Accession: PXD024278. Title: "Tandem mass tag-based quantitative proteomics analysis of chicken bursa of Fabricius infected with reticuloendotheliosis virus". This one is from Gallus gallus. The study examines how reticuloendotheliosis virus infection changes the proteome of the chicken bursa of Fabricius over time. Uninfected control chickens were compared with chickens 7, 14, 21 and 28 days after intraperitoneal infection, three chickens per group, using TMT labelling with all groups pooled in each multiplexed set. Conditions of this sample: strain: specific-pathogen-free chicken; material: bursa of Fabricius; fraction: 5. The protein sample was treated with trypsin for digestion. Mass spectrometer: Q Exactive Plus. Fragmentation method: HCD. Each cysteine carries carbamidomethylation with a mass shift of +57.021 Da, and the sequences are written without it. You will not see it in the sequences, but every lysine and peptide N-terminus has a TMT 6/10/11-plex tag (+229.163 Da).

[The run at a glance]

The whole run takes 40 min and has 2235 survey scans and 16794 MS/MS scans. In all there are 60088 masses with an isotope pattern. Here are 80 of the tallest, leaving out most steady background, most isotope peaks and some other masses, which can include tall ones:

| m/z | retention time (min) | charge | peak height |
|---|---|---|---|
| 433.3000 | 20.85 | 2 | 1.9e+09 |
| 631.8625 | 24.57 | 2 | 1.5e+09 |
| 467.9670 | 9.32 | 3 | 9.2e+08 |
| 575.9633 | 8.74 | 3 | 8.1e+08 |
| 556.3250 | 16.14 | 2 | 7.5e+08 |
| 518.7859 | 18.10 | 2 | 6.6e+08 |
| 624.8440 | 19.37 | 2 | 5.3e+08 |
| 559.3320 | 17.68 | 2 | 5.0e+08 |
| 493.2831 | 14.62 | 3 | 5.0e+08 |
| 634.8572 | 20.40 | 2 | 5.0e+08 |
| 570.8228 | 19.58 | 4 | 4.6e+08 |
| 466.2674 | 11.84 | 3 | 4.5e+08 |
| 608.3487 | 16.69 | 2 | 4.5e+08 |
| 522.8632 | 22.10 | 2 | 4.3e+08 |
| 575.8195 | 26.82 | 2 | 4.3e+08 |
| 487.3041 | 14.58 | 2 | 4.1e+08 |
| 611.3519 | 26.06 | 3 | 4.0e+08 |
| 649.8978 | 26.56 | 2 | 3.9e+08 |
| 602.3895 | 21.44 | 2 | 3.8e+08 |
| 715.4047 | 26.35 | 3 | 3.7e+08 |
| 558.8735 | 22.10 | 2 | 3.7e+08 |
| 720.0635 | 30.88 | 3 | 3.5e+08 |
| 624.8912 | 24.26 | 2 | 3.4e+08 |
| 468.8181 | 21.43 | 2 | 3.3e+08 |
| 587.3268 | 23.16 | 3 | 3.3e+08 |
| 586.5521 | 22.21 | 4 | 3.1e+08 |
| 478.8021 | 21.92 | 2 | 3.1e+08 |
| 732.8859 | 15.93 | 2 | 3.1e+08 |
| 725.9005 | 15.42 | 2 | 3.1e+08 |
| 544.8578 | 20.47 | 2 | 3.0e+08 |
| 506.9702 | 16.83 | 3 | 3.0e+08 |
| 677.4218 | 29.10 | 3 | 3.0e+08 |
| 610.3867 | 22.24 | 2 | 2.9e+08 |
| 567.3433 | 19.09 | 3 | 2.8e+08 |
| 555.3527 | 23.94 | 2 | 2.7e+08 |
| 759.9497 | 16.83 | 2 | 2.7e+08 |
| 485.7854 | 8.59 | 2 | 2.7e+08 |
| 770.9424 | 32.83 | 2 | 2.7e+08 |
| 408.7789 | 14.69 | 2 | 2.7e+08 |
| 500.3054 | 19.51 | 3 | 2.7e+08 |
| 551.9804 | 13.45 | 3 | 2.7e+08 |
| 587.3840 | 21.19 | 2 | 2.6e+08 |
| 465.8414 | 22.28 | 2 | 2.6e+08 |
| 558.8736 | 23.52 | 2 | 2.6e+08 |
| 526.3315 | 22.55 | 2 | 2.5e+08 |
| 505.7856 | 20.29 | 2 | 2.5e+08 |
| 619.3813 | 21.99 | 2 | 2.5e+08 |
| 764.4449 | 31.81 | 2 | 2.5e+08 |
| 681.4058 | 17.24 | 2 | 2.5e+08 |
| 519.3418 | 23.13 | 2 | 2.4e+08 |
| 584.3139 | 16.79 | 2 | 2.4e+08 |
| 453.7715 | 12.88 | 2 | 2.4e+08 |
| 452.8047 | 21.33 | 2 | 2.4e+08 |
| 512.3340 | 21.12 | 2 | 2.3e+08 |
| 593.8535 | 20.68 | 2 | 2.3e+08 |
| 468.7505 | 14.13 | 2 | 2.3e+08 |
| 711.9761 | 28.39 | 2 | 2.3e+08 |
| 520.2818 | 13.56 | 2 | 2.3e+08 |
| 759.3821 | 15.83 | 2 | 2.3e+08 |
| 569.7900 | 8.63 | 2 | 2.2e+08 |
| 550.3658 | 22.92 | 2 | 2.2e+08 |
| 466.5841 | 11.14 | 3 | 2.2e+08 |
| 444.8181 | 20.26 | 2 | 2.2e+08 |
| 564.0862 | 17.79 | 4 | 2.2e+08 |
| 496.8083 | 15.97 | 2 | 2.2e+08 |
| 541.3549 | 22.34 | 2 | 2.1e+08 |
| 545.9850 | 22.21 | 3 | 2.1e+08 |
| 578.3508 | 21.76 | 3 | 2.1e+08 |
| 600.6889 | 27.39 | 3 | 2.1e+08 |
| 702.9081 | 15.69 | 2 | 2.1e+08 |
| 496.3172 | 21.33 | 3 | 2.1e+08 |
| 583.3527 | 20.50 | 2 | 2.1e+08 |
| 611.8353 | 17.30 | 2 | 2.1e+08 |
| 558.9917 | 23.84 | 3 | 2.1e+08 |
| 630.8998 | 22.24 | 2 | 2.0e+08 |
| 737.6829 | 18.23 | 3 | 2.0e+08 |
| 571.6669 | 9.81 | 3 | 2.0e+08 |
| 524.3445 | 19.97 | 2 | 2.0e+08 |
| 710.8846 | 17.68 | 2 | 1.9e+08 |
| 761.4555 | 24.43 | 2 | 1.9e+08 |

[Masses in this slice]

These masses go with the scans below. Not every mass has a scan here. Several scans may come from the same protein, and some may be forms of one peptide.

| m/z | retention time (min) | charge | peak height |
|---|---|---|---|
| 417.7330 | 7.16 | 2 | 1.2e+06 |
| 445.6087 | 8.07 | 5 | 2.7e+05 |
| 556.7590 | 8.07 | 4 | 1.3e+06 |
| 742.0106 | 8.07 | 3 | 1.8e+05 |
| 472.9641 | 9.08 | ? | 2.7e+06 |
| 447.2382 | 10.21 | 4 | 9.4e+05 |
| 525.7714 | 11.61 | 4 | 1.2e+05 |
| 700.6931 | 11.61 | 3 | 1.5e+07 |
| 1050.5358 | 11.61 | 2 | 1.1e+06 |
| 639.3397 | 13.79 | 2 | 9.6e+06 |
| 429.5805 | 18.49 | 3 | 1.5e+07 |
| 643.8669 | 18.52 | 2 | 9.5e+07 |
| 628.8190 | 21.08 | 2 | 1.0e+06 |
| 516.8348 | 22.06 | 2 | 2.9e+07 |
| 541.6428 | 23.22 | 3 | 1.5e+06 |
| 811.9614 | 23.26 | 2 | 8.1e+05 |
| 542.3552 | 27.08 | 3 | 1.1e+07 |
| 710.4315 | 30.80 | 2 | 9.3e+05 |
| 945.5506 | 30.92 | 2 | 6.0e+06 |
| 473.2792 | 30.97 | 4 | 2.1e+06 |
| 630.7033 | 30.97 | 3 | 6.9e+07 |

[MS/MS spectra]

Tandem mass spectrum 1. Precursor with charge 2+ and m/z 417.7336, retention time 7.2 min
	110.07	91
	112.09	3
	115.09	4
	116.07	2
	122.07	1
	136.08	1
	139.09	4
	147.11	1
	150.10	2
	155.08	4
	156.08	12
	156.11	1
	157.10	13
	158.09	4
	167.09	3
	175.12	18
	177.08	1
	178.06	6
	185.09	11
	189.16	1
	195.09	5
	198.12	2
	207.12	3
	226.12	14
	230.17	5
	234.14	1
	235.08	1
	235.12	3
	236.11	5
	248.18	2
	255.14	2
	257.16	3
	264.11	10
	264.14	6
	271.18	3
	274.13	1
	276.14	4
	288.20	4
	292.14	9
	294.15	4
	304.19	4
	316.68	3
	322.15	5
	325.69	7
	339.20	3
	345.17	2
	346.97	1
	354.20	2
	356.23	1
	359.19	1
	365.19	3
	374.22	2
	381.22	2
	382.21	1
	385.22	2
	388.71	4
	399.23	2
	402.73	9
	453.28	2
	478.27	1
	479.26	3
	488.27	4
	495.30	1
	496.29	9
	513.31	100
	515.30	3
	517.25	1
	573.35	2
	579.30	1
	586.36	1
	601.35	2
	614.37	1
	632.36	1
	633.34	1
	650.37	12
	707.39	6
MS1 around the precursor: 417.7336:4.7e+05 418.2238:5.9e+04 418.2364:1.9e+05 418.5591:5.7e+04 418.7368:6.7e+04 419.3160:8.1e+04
Sequence: unassigned

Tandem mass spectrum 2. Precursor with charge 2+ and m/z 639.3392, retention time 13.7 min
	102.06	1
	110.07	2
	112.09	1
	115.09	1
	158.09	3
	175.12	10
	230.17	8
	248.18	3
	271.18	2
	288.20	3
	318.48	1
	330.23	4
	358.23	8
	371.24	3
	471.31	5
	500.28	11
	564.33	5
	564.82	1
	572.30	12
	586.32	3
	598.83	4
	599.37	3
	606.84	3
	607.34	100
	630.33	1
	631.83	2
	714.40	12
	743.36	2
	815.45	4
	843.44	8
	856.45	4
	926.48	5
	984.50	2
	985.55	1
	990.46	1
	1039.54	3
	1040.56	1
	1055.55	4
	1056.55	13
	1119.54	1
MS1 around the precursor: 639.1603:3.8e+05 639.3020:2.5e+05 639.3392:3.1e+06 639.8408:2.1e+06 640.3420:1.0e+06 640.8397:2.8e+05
Sequence: QLQDEM[Oxidation]LR
Certainty: 0.99
Source protein: Lamin-A (LMNA, P13648)
Interpreted peaks: 607.34 [prec-CH4SO 2+], 714.40 [b4], 500.28 [y4-CH4SO], 175.12 [y1], 230.17 [intact tag], 843.44 [b5], 358.23 [b1], 926.48 [b6-CH4SO], 471.31 [b2], 856.45 [y7-CH4SO], 815.45 [a5], 330.23 [a1], 371.24 [y3-CH4SO], 599.37 [b3], 288.20 [y2], 158.09 [y1-NH3], 271.18 [y2-NH3], 743.36 [y6-CH4SO], 630.33 [prec-H2O 2+], 102.06 [immonium E], 112.09 [immonium R-NH3]

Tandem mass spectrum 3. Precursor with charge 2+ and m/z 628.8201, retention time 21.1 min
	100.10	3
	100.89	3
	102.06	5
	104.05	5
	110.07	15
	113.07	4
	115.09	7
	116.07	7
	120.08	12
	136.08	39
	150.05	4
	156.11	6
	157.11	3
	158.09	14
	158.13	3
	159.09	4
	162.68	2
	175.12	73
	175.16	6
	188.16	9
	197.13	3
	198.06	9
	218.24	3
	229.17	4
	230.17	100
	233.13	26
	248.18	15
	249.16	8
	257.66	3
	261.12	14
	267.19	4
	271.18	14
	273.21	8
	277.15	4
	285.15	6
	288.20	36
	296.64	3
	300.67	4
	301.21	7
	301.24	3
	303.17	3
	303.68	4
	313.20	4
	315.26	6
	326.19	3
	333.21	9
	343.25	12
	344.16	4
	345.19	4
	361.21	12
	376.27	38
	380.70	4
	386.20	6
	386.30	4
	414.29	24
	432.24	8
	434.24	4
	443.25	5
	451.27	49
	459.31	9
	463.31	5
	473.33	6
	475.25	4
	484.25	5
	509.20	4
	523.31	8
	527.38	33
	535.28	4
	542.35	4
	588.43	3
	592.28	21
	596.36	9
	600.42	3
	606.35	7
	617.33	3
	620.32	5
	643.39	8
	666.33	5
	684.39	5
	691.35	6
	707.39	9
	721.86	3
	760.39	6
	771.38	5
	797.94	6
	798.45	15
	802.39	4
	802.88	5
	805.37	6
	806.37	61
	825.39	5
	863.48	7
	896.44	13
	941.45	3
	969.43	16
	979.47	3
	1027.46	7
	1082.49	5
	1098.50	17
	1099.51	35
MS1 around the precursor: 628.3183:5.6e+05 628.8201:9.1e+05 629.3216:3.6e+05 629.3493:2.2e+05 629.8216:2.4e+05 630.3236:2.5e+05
Sequence: MACVDYLR
Certainty: 0.99
Source protein: OTU domain-containing protein 4 (OTUD4, A0A8V0XSK6)
Interpreted peaks: 230.17 [intact tag], 175.12 [y1], 806.37 [b5], 451.27 [y3], 136.08 [immonium Y], 288.20 [y2], 592.28 [b3], 969.43 [b6], 158.09 [y1-NH3], 271.18 [y2-NH3], 896.44 [y7], 361.21 [b1], 333.21 [a1], 432.24 [b2], 691.35 [b4], 104.05 [immonium M], 825.39 [y6], 620.32 [prec-NH3 2+], 434.24 [y3-NH3], 157.11 [y1-H2O]

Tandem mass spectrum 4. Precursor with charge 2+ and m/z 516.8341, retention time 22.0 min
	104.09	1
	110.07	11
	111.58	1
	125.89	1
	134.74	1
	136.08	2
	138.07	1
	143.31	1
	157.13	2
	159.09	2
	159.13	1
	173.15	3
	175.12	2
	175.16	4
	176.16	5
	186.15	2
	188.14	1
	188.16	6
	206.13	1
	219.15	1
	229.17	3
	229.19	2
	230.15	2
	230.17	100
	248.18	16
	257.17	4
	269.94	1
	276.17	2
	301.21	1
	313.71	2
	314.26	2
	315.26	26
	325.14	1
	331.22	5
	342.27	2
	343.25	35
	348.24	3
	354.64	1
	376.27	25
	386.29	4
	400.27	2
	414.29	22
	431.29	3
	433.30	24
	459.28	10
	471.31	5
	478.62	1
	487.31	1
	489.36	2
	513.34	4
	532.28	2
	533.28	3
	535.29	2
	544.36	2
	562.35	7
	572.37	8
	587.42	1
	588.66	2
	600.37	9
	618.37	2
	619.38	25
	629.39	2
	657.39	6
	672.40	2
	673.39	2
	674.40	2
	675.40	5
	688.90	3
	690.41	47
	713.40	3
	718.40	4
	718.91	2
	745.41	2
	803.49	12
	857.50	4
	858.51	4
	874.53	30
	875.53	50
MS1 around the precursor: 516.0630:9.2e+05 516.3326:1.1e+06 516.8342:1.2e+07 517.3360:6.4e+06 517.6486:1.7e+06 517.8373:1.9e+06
Sequence: unknown

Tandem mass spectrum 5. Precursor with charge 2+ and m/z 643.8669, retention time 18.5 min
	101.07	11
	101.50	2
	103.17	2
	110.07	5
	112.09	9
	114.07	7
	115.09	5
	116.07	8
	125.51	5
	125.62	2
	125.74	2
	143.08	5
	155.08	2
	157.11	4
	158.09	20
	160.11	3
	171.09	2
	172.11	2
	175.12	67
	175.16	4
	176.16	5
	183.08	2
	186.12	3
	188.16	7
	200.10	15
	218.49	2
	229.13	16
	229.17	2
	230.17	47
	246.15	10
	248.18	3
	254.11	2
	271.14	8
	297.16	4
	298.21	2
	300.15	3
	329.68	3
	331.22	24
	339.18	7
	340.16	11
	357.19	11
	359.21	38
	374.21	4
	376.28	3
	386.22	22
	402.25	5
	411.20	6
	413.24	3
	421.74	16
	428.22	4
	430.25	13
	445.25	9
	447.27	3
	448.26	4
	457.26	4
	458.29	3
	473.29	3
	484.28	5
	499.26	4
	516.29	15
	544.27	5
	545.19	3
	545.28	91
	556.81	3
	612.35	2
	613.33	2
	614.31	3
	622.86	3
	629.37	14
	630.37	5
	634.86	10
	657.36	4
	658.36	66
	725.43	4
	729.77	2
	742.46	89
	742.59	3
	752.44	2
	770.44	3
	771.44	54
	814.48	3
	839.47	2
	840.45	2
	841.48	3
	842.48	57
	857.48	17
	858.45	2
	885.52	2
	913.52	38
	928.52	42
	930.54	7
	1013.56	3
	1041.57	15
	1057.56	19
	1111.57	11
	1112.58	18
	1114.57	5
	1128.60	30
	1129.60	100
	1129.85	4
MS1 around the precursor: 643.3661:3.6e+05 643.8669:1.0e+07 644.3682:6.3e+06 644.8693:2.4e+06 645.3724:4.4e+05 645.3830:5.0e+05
Sequence: EADLLAAQAR
Certainty: 0.99
Source protein: Lamin-A (LMNA, P13648)
Interpreted peaks: 545.28 [b3], 742.46 [y7], 175.12 [y1], 658.36 [b4], 842.48 [b6], 771.44 [b5], 230.17 [intact tag], 928.52 [y9], 359.21 [b1], 913.52 [b7], 331.22 [a1], 158.09 [y1-NH3], 857.48 [y8], 229.13 [y2-NH3], 200.10 [internal AQ], 516.29 [y5], 1041.57 [b8], 629.37 [y6], 430.25 [b2], 101.07 [immonium Q], 357.19 [y3-NH3], 246.15 [y2], 634.86 [prec-H2O 2+], 112.09 [immonium R-NH3], 445.25 [y4], 271.14 [internal AAQ], 115.09 [internal AA-CO], 630.37 [a4], 402.25 [a2], 143.08 [internal AA], 725.43 [y7-NH3], 157.11 [y1-H2O], 428.22 [y4-NH3], 374.21 [y3], 499.26 [y5-NH3], 300.15 [internal ADL], 413.24 [internal ADLL], 612.35 [y6-NH3], 172.11 [internal AQ-CO], 885.52 [a7], 298.21 [internal LLA], 839.47 [y8-H2O], 840.45 [y8-NH3]

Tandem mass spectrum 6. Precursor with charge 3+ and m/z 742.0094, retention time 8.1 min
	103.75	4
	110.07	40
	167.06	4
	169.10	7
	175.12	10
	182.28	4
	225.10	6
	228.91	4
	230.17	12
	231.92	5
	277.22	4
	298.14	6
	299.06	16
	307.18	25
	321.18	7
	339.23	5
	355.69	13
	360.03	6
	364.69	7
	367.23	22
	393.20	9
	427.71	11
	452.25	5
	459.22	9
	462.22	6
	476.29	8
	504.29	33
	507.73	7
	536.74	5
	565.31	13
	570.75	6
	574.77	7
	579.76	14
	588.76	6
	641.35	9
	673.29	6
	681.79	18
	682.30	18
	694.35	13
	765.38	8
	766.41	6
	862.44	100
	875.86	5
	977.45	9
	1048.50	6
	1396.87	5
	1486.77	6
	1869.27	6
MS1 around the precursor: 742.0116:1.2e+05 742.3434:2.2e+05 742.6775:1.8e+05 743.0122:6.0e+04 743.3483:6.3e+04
Sequence: HHHSGCSGSADPAEYNLR
Certainty: 0.99
Source protein: Lamin-A (LMNA, P13648)
Interpreted peaks: 862.44 [y7], 110.07 [immonium H], 504.29 [b2], 367.23 [b1], 682.30 [b11 2+ isotope], 681.79 [b11 2+], 579.76 [b9-H2O 2+], 355.69 [b4-H2O 2+], 565.31 [y4], 694.35 [y5], 230.17 [intact tag], 175.12 [y1], 393.20 [b5 2+], 641.35 [b3], 476.29 [a2], 765.38 [y6], 364.69 [b4 2+], 321.18 [b3 2+], 169.10 [internal PA], 507.73 [b7-H2O 2+], 225.10 [internal HS], 1048.50 [y9], 588.76 [b9 2+], 298.14 [internal PAE], 339.23 [a1]

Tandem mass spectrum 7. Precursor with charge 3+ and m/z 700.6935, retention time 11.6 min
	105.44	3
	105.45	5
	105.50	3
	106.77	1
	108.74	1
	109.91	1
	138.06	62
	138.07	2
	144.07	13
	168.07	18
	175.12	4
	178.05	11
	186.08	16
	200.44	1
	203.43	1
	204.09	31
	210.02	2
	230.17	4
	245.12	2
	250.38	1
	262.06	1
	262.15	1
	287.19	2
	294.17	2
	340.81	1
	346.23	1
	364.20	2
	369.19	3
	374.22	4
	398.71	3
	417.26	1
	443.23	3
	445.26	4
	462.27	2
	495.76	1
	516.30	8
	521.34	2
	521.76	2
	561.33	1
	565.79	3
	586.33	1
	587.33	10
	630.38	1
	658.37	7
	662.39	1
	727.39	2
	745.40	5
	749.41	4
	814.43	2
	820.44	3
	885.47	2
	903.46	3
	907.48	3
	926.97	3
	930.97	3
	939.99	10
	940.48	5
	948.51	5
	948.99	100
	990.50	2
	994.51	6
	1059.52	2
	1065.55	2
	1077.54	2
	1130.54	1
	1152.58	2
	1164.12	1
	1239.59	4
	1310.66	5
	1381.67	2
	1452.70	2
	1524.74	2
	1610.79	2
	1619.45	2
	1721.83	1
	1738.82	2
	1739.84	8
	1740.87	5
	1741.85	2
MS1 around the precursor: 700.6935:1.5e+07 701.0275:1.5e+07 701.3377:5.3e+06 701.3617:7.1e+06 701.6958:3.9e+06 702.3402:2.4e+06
Sequence: GSAAAASSASSASTVTVSR, carrying O-linked sugar of composition HexNAc1 (+203.079 Da) at an undetermined site
Certainty: 0.90
Source protein: Lamin-A (LMNA, P13648)
Interpreted peaks: 948.99 [Y0 2+], 138.06 [ox HexNAc fragment], 204.09 [ox HexNAc], 168.07 [ox HexNAc-2H2O], 186.08 [ox HexNAc-H2O], 144.07 [ox HexNAc fragment], 587.33 [b5], 516.30 [b4], 658.37 [b6], 994.51 [y10], 1310.66 [y14], 745.40 [b7], 230.17 [intact tag], 749.41 [y7], 445.26 [b3], 175.12 [y1], 374.22 [b2], 907.48 [y9], 903.46 [b9], 820.44 [y8], 1152.58 [y12], 1381.67 [y15], 462.27 [y4], 1065.55 [y11], 1610.79 [y18], 1452.70 [y16], 245.12 [y2-NH3], 727.39 [b7-H2O], 814.43 [b8-H2O], 1077.54 [b11], 885.47 [b9-H2O], 990.50 [b10], 1059.52 [b11-H2O], 287.19 [b1], 662.39 [y6], 1130.54 [b12-H2O], 417.26 [a3], 262.15 [y2], 561.33 [y5], 630.38 [a6], 346.23 [a2]

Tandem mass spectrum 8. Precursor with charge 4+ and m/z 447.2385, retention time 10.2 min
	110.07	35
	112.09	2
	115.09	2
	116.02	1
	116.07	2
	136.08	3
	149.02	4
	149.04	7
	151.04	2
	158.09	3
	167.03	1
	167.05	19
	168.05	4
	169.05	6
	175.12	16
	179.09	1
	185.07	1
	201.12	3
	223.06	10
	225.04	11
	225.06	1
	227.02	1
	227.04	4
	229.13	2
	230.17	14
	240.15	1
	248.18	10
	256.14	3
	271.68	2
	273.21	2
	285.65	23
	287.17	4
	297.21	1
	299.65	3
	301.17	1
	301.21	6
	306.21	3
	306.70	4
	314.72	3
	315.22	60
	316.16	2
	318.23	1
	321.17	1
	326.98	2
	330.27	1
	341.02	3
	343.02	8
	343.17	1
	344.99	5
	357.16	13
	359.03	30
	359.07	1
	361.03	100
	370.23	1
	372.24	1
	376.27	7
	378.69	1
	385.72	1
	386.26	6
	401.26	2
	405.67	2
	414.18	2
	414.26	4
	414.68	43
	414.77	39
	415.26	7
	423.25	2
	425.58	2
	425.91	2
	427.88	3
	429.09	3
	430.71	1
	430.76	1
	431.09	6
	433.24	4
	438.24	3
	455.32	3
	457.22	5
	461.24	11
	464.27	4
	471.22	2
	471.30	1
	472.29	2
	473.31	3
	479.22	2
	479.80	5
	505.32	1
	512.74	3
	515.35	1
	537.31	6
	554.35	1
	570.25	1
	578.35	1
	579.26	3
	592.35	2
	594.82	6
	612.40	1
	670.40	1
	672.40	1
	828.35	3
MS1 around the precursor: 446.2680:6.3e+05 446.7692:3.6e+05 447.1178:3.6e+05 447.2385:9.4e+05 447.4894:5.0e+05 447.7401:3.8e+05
Sequence: ACHDDITDPKR
Certainty: 0.99
Source protein: Calcium-activated potassium channel subunit alpha-1 (KCNMA1, Q8AYS8)
Interpreted peaks: 315.22 [y3 2+], 414.68 [b5 2+], 110.07 [immonium H], 175.12 [y1], 230.17 [intact tag], 357.16 [b4 2+], 461.24 [b2], 594.82 [y8 2+], 537.31 [y7 2+], 301.21 [b1], 479.80 [y6 2+], 306.70 [y3-NH3 2+], 433.24 [a2], 299.65 [b3 2+], 828.35 [b5], 158.09 [y1-NH3], 512.74 [b7-H2O 2+], 579.26 [b8 2+], 405.67 [b5-H2O 2+], 273.21 [a1], 112.09 [immonium R-NH3], 471.22 [b6 2+], 423.25 [y5 2+], 570.25 [b8-H2O 2+], 515.35 [y2-NH3], 612.40 [y3-NH3]

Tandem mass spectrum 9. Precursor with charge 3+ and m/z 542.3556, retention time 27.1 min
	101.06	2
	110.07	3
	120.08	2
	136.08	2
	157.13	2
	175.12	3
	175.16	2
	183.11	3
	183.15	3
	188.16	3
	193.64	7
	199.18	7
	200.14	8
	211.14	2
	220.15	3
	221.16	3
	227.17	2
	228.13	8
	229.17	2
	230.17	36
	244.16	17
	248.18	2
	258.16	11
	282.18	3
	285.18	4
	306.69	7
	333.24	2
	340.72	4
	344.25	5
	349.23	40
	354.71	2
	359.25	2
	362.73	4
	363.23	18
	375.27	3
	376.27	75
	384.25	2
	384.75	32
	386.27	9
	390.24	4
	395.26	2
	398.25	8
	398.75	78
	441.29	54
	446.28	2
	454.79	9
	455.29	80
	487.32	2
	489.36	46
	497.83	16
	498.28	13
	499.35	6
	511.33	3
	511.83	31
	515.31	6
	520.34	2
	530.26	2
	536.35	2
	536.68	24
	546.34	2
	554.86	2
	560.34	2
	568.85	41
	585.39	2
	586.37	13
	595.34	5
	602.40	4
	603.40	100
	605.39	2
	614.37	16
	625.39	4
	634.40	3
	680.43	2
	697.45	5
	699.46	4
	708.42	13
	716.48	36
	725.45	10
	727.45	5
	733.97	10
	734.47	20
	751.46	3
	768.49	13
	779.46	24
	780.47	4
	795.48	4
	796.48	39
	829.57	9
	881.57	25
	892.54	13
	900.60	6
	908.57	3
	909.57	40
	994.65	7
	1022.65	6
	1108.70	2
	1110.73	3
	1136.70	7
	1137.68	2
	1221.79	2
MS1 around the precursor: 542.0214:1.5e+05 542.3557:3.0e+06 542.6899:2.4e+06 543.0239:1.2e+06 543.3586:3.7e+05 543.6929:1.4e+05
Sequence: REPLALINLK
Certainty: 0.99
Source protein: Serine/threonine-protein phosphatase PGAM5, mitochondrial (PGAM5, A0A8V0ZA69)
Interpreted peaks: 603.40 [y3], 455.29 [b6 2+], 398.75 [b5 2+], 376.27 [y1], 489.36 [y2], 568.85 [b8 2+], 909.57 [b6], 796.48 [b5], 230.17 [intact tag], 716.48 [y4], 511.83 [b7 2+], 881.57 [a6], 779.46 [b5-NH3], 536.68 [prec-NH3 3+], 363.23 [b4 2+], 586.37 [y3-NH3], 708.42 [b4-NH3], 498.28 [b2-NH3], 768.49 [a5], 892.54 [b6-NH3], 258.16 [b2 2+], 725.45 [b4], 829.57 [y5], 386.27 [b1], 200.14 [internal IN-CO], 228.13 [internal IN], 994.65 [a7], 306.69 [b3 2+], 199.18 [internal LI-CO], 1136.70 [b8], 193.64 [b1 2+], 1022.65 [b7], 515.31 [b2], 900.60 [y6], 595.34 [b3-NH3], 697.45 [a4], 625.39 [b9 2+], 390.24 [b5-NH3 2+], 699.46 [y4-NH3], 1110.73 [y8], 282.18 [internal PLA], 183.15 [internal PL-CO], 487.32 [a2], 585.39 [y3-H2O], 211.14 [internal PL], 560.34 [b8-NH3 2+], 359.25 [y1-NH3], 1108.70 [a8], 227.17 [internal LI], 446.28 [b6-H2O 2+], 536.35 [prec-H2O 3+], 395.26 [internal PLAL], 354.71 [b4-NH3 2+]

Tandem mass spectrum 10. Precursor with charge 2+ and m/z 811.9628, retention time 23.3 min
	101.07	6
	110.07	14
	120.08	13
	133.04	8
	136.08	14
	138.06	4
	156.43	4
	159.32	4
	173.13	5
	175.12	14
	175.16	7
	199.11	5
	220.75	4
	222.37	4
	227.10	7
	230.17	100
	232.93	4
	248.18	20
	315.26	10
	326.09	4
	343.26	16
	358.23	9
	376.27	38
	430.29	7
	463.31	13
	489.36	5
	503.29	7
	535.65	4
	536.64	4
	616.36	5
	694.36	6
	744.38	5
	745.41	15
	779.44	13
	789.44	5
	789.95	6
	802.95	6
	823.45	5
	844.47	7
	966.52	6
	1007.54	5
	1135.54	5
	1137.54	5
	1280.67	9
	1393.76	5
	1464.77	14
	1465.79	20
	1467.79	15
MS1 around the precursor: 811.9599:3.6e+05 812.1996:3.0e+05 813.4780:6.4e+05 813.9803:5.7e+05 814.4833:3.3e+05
Sequence: LCIEVTSQSK
Certainty: 0.99
Source protein: ATP-binding cassette sub-family E member 1 (RLI, Q2PBA1)
Interpreted peaks: 230.17 [intact tag], 376.27 [y1], 343.26 [b1], 745.41 [b4], 779.44 [y5], 463.31 [y2], 315.26 [a1], 1280.67 [y9], 133.04 [immonium C(cam)], 844.47 [b5], 503.29 [b2], 802.95 [prec-H2O 2+], 101.07 [immonium Q], 1007.54 [y7], 616.36 [b3]

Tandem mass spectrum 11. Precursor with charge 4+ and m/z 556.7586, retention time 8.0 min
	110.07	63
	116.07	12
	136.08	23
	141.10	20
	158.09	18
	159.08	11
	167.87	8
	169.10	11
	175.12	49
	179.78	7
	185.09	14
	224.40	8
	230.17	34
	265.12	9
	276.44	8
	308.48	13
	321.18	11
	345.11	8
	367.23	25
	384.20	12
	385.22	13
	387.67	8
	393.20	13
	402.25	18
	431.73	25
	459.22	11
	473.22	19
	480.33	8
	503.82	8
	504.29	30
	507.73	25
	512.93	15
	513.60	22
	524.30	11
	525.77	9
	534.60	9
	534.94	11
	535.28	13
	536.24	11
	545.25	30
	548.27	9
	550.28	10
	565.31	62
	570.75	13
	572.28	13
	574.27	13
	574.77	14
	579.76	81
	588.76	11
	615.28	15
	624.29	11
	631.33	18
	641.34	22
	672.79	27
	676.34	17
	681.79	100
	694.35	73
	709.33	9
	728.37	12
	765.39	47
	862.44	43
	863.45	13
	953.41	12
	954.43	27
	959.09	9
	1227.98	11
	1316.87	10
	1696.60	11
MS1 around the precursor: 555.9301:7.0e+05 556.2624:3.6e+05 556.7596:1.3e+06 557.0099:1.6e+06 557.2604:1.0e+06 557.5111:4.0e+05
The same neutral mass as scan 6, in a different charge state and at about the same time. Shared peaks include that scan's b5 2+, b9 2+, b11 2+, y1, y4, y5, y6 and y7.
Sequence: HHHSGCSGSADPAEYNLR
Certainty: 0.99
Source protein: Lamin-A (LMNA, P13648)
Interpreted peaks: 681.79 [b11 2+], 579.76 [b9-H2O 2+], 694.35 [y5], 110.07 [immonium H], 565.31 [y4], 175.12 [y1], 765.39 [y6], 862.44 [y7], 230.17 [intact tag], 504.29 [b2], 545.25 [b8 2+], 672.79 [b11-H2O 2+], 367.23 [b1], 507.73 [b7-H2O 2+], 431.73 [y7 2+], 136.08 [immonium Y], 641.34 [b3], 141.10 [internal PA-CO], 473.22 [b6 2+], 158.09 [y1-NH3], 402.25 [y3], 676.34 [y5-H2O], 615.28 [b10-H2O 2+], 385.22 [y3-NH3], 393.20 [b5 2+], 728.37 [b4], 384.20 [b5-H2O 2+], 536.24 [b8-H2O 2+], 169.10 [internal PA], 624.29 [b10 2+], 321.18 [b3 2+], 588.76 [b9 2+], 159.08 [internal SA], 548.27 [y4-NH3]

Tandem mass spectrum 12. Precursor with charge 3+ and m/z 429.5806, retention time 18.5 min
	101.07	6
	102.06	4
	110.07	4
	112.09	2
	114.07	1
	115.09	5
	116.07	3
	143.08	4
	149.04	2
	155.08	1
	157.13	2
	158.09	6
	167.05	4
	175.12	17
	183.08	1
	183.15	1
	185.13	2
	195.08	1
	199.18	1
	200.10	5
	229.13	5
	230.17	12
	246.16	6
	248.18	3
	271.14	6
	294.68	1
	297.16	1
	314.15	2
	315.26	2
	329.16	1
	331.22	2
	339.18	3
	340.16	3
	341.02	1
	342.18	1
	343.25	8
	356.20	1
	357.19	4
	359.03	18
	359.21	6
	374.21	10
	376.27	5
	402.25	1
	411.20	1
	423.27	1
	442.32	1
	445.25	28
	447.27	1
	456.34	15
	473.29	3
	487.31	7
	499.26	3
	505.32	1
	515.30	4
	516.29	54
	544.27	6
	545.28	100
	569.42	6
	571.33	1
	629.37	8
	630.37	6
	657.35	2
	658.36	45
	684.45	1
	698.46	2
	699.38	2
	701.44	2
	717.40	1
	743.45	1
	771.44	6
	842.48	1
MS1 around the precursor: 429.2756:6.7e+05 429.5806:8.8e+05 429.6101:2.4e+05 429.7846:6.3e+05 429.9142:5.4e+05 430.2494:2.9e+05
Same neutral mass as scan 5, in a different charge state and at about the same time. Recurring here: scan 5's b5, b6, y1, y2, y3, y4, y5 and y6.
Sequence: EADLLAAQAR
Certainty: 0.99
Source protein: Lamin-A (LMNA, P13648)
Interpreted peaks: 545.28 [b3], 516.29 [y5], 658.36 [b4], 445.25 [y4], 175.12 [y1], 230.17 [intact tag], 374.21 [y3], 629.37 [y6], 101.07 [immonium Q], 771.44 [b5], 246.16 [y2], 158.09 [y1-NH3], 630.37 [a4], 359.21 [b1], 271.14 [internal AAQ], 115.09 [internal AA-CO], 200.10 [internal AQ], 229.13 [y2-NH3], 102.06 [immonium E], 357.19 [y3-NH3], 143.08 [internal AA], 499.26 [y5-NH3], 157.13 [internal LA-CO], 112.09 [immonium R-NH3], 331.22 [a1], 185.13 [internal LA], 743.45 [a5], 342.18 [internal AAQA], 402.25 [a2], 842.48 [b6], 356.20 [y3-H2O]

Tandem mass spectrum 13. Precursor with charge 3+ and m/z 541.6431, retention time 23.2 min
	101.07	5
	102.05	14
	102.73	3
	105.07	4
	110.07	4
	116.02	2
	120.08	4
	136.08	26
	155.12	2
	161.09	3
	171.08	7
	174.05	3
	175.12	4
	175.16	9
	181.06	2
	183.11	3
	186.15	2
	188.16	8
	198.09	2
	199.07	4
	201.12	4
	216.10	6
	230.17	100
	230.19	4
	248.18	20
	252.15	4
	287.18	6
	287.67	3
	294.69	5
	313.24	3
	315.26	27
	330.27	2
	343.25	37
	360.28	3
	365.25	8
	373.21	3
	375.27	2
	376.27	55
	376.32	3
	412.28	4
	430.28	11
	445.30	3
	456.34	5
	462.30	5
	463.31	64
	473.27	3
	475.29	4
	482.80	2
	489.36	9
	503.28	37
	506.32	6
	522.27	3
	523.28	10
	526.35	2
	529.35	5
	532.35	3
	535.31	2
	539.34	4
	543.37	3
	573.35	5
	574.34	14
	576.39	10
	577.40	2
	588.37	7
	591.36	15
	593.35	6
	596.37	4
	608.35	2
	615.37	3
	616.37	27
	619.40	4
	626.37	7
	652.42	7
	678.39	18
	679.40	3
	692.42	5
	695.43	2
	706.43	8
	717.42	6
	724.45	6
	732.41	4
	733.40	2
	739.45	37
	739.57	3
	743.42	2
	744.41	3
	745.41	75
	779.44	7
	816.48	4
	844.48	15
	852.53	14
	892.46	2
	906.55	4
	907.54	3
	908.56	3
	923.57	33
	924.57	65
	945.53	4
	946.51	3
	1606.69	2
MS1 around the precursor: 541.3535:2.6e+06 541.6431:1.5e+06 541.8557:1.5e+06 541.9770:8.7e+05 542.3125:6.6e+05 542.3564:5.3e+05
The same neutral mass as scan 10, in a different charge state and at about the same time. The peaks in common include that scan's b1, b2, b3, b4, b5, y1, y2 and y5.
Sequence: LCIEVTSQSK
Certainty: 0.99
Source protein: ATP-binding cassette sub-family E member 1 (RLI, Q2PBA1)
Interpreted peaks: 230.17 [intact tag], 745.41 [b4], 463.31 [y2], 376.27 [y1], 503.28 [b2], 343.25 [b1], 315.26 [a1], 616.37 [b3], 678.39 [y4], 844.48 [b5], 591.36 [y3], 574.34 [y3-NH3], 102.05 [immonium E], 588.37 [a3], 779.44 [y5], 717.42 [a4], 287.18 [y3-H2O 2+], 216.10 [internal SQ], 573.35 [y3-H2O], 101.07 [immonium Q], 945.53 [b6], 475.29 [a2], 201.12 [internal VT], 445.30 [y2-H2O], 287.67 [y3-NH3 2+], 183.11 [internal VT-H2O], 198.09 [internal SQ-H2O]

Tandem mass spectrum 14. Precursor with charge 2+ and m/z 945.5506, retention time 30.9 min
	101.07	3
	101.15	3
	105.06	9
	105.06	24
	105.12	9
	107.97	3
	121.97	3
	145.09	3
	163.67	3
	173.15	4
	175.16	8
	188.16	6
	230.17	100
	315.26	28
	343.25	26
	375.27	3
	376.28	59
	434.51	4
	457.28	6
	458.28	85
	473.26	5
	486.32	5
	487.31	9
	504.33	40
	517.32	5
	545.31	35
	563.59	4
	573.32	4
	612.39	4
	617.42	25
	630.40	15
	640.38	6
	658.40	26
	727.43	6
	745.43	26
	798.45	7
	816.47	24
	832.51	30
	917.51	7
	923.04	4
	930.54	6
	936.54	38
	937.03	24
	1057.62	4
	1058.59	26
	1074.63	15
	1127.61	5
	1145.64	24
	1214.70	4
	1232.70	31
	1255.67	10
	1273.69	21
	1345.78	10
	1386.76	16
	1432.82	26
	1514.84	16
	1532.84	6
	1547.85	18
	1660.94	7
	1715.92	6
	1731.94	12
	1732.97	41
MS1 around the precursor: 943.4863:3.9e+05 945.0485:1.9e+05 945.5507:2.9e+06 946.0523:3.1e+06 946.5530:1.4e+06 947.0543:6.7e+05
Sequence: IDSLSAELSQLQK
Certainty: 0.99
Source protein: Lamin-A (LMNA, P13648)
Interpreted peaks: 230.17 [intact tag], 458.28 [b2], 376.28 [y1], 504.33 [y2], 936.54 [prec-H2O 2+], 545.31 [b3], 1232.70 [y9], 832.51 [y5], 315.26 [a1], 745.43 [b5], 343.25 [b1], 658.40 [b4], 1058.59 [b8], 1432.82 [y11], 617.42 [y3], 937.03 [prec-NH3 2+], 816.47 [b6], 1273.69 [b10], 1547.85 [y12], 1386.76 [b11], 630.40 [a4], 1074.63 [y7], 1345.78 [y10], 1255.67 [b10-H2O], 487.31 [y2-NH3], 640.38 [b4-H2O], 1127.61 [b9-H2O], 517.32 [a3], 486.32 [y2-H2O], 1214.70 [y9-H2O], 1057.62 [y7-NH3], 101.07 [immonium Q]

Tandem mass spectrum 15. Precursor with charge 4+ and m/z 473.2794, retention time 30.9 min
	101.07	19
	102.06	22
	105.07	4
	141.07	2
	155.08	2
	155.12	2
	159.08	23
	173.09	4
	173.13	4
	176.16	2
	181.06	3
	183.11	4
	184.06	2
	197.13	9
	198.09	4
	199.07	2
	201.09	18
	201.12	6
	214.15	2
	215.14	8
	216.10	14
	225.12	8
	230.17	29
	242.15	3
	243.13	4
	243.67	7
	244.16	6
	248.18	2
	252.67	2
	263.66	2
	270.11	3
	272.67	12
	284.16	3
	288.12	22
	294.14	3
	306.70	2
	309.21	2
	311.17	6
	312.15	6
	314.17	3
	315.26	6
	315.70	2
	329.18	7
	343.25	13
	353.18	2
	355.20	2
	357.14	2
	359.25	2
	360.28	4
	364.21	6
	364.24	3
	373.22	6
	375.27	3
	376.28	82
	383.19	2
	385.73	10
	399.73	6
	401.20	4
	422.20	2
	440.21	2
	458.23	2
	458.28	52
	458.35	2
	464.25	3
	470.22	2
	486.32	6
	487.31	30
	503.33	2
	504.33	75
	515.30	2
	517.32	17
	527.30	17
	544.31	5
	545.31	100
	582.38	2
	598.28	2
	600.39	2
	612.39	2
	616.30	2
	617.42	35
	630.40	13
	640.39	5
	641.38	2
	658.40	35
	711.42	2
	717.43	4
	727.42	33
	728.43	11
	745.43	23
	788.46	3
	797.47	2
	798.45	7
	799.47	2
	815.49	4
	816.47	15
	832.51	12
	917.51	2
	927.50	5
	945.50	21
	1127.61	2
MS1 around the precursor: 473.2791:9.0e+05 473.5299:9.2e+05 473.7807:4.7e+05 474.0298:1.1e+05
The same neutral mass as scan 14, in a different charge state and at about the same time. Recurring here: scan 14's b3, b4, b5, b6, y1, y2, y3 and y5.
Sequence: IDSLSAELSQLQK
Certainty: 0.99
Source protein: Lamin-A (LMNA, P13648)
Interpreted peaks: 545.31 [b3], 376.28 [y1], 504.33 [y2], 458.28 [b2], 658.40 [b4], 617.42 [y3], 727.42 [b5-H2O], 487.31 [y2-NH3], 230.17 [intact tag], 745.43 [b5], 159.08 [internal SA], 102.06 [immonium E], 288.12 [internal SAE], 945.50 [b7], 101.07 [immonium Q], 201.09 [internal AE], 517.32 [a3], 527.30 [b3-H2O], 816.47 [b6], 216.10 [internal SQ], 343.25 [b1], 630.40 [a4], 832.51 [y5], 225.12 [internal EL-H2O], 215.14 [internal EL-CO], 329.18 [internal LSQ], 798.45 [b6-H2O], 315.26 [a1], 311.17 [internal LSQ-H2O], 201.12 [internal SL], 244.16 [y2-NH3 2+], 486.32 [y2-H2O], 640.39 [b4-H2O], 927.50 [b7-H2O], 173.09 [internal AE-CO], 401.20 [internal LSAE], 243.13 [internal EL], 173.13 [internal SL-CO], 717.43 [a5], 198.09 [internal SQ-H2O], 815.49 [y5-NH3], 183.11 [internal SL-H2O], 242.15 [internal QL], 314.17 [internal AEL], 270.11 [internal SAE-H2O], 309.21 [y3 2+], 141.07 [internal SA-H2O], 252.67 [y2 2+], 214.15 [internal QL-CO], 359.25 [y1-NH3], 1127.61 [b9-H2O], 600.39 [y3-NH3]

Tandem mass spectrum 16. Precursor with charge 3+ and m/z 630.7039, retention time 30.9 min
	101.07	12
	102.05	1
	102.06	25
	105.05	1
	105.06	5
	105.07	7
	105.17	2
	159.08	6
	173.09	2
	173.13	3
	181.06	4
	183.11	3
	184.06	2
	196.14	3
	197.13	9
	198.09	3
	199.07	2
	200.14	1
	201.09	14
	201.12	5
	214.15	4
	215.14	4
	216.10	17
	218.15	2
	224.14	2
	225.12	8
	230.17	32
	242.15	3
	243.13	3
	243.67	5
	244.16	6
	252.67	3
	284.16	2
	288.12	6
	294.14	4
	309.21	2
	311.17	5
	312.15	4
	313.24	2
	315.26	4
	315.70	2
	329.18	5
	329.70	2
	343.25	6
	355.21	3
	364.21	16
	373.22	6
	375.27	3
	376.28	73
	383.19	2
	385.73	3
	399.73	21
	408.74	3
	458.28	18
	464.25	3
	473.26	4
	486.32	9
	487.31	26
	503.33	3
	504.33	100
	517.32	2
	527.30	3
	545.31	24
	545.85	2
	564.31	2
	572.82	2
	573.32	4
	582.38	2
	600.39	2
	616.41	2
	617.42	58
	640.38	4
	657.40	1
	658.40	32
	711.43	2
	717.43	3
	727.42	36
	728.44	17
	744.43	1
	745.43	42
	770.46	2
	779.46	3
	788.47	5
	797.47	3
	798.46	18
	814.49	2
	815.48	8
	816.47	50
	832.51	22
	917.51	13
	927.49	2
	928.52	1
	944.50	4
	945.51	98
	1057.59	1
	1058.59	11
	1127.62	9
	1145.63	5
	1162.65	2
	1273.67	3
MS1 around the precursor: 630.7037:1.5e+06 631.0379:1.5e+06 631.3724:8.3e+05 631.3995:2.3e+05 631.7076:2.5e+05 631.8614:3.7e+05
Same neutral mass as scan 15, in a different charge state and at about the same time. The peaks in common include scan 15's b6, b7, y1, y2, y2 2+, y3, y3 2+ and y5.
Sequence: IDSLSAELSQLQK
Certainty: 0.99
Source protein: Lamin-A (LMNA, P13648)
Interpreted peaks: 504.33 [y2], 945.51 [b7], 376.28 [y1], 617.42 [y3], 816.47 [b6], 745.43 [b5], 727.42 [b5-H2O], 658.40 [b4], 230.17 [intact tag], 487.31 [y2-NH3], 102.06 [immonium E], 545.31 [b3], 832.51 [y5], 458.28 [b2], 798.46 [b6-H2O], 216.10 [internal SQ], 201.09 [internal AE], 917.51 [a7], 101.07 [immonium Q], 1058.59 [b8], 486.32 [y2-H2O], 1127.62 [b9-H2O], 815.48 [y5-NH3], 225.12 [internal EL-H2O], 343.25 [b1], 288.12 [internal SAE], 244.16 [y2-NH3 2+], 159.08 [internal SA], 329.18 [internal LSQ], 201.12 [internal SL], 788.47 [a6], 311.17 [internal LSQ-H2O], 1145.63 [b9], 640.38 [b4-H2O], 315.26 [a1], 214.15 [internal QL-CO], 215.14 [internal EL-CO], 242.15 [internal QL], 173.13 [internal SL-CO], 717.43 [a5], 527.30 [b3-H2O], 183.11 [internal SL-H2O], 243.13 [internal EL], 198.09 [internal SQ-H2O], 252.67 [y2 2+], 600.39 [y3-NH3], 517.32 [a3], 814.49 [y5-H2O], 173.09 [internal AE-CO], 927.49 [b7-H2O], 309.21 [y3 2+]

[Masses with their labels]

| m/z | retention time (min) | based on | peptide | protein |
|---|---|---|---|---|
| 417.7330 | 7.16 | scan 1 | unlabelled | - |
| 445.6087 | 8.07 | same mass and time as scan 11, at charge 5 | HHHSGCSGSADPAEYNLR | LMNA |
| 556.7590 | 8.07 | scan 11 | HHHSGCSGSADPAEYNLR | LMNA |
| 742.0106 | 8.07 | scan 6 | HHHSGCSGSADPAEYNLR | LMNA |
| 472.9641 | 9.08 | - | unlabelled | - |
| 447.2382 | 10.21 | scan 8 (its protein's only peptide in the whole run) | ACHDDITDPKR | KCNMA1 (rests on one peptide) |
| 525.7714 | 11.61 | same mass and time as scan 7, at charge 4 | GSAAAASSASSASTVTVSR, carrying O-linked sugar of composition HexNAc1 (+203.079 Da) at an undetermined site | LMNA |
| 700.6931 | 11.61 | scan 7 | GSAAAASSASSASTVTVSR + O-linked sugar of composition HexNAc1 (+203.079 Da) (site open) | LMNA |
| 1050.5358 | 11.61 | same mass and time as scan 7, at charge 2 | GSAAAASSASSASTVTVSR and O-linked sugar of composition HexNAc1 (+203.079 Da), position not fixed by the fragments | LMNA |
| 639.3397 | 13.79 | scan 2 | QLQDEM[Oxidation]LR | LMNA |
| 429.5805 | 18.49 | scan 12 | EADLLAAQAR | LMNA |
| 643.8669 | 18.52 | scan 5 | EADLLAAQAR | LMNA |
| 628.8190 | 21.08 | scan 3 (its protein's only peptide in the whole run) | MACVDYLR | OTUD4 (rests on one peptide) |
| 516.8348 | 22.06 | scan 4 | unlabelled | - |
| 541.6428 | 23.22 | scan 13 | LCIEVTSQSK | RLI |
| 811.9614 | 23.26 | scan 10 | LCIEVTSQSK | RLI |
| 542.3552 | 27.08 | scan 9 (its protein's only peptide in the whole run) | REPLALINLK | PGAM5 (rests on one peptide) |
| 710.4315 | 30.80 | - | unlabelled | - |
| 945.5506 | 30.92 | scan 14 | IDSLSAELSQLQK | LMNA |
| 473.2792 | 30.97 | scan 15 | IDSLSAELSQLQK | LMNA |
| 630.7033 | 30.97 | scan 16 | IDSLSAELSQLQK | LMNA |

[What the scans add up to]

- Scans 2, 5, 6, 7, 11, 12, 14, 15 and 16: 5 peptides of Lamin-A (LMNA, P13648). These scans cover residues 123-132, 181-188, 298-310, 568-585 and 601-619 of its 657 residues.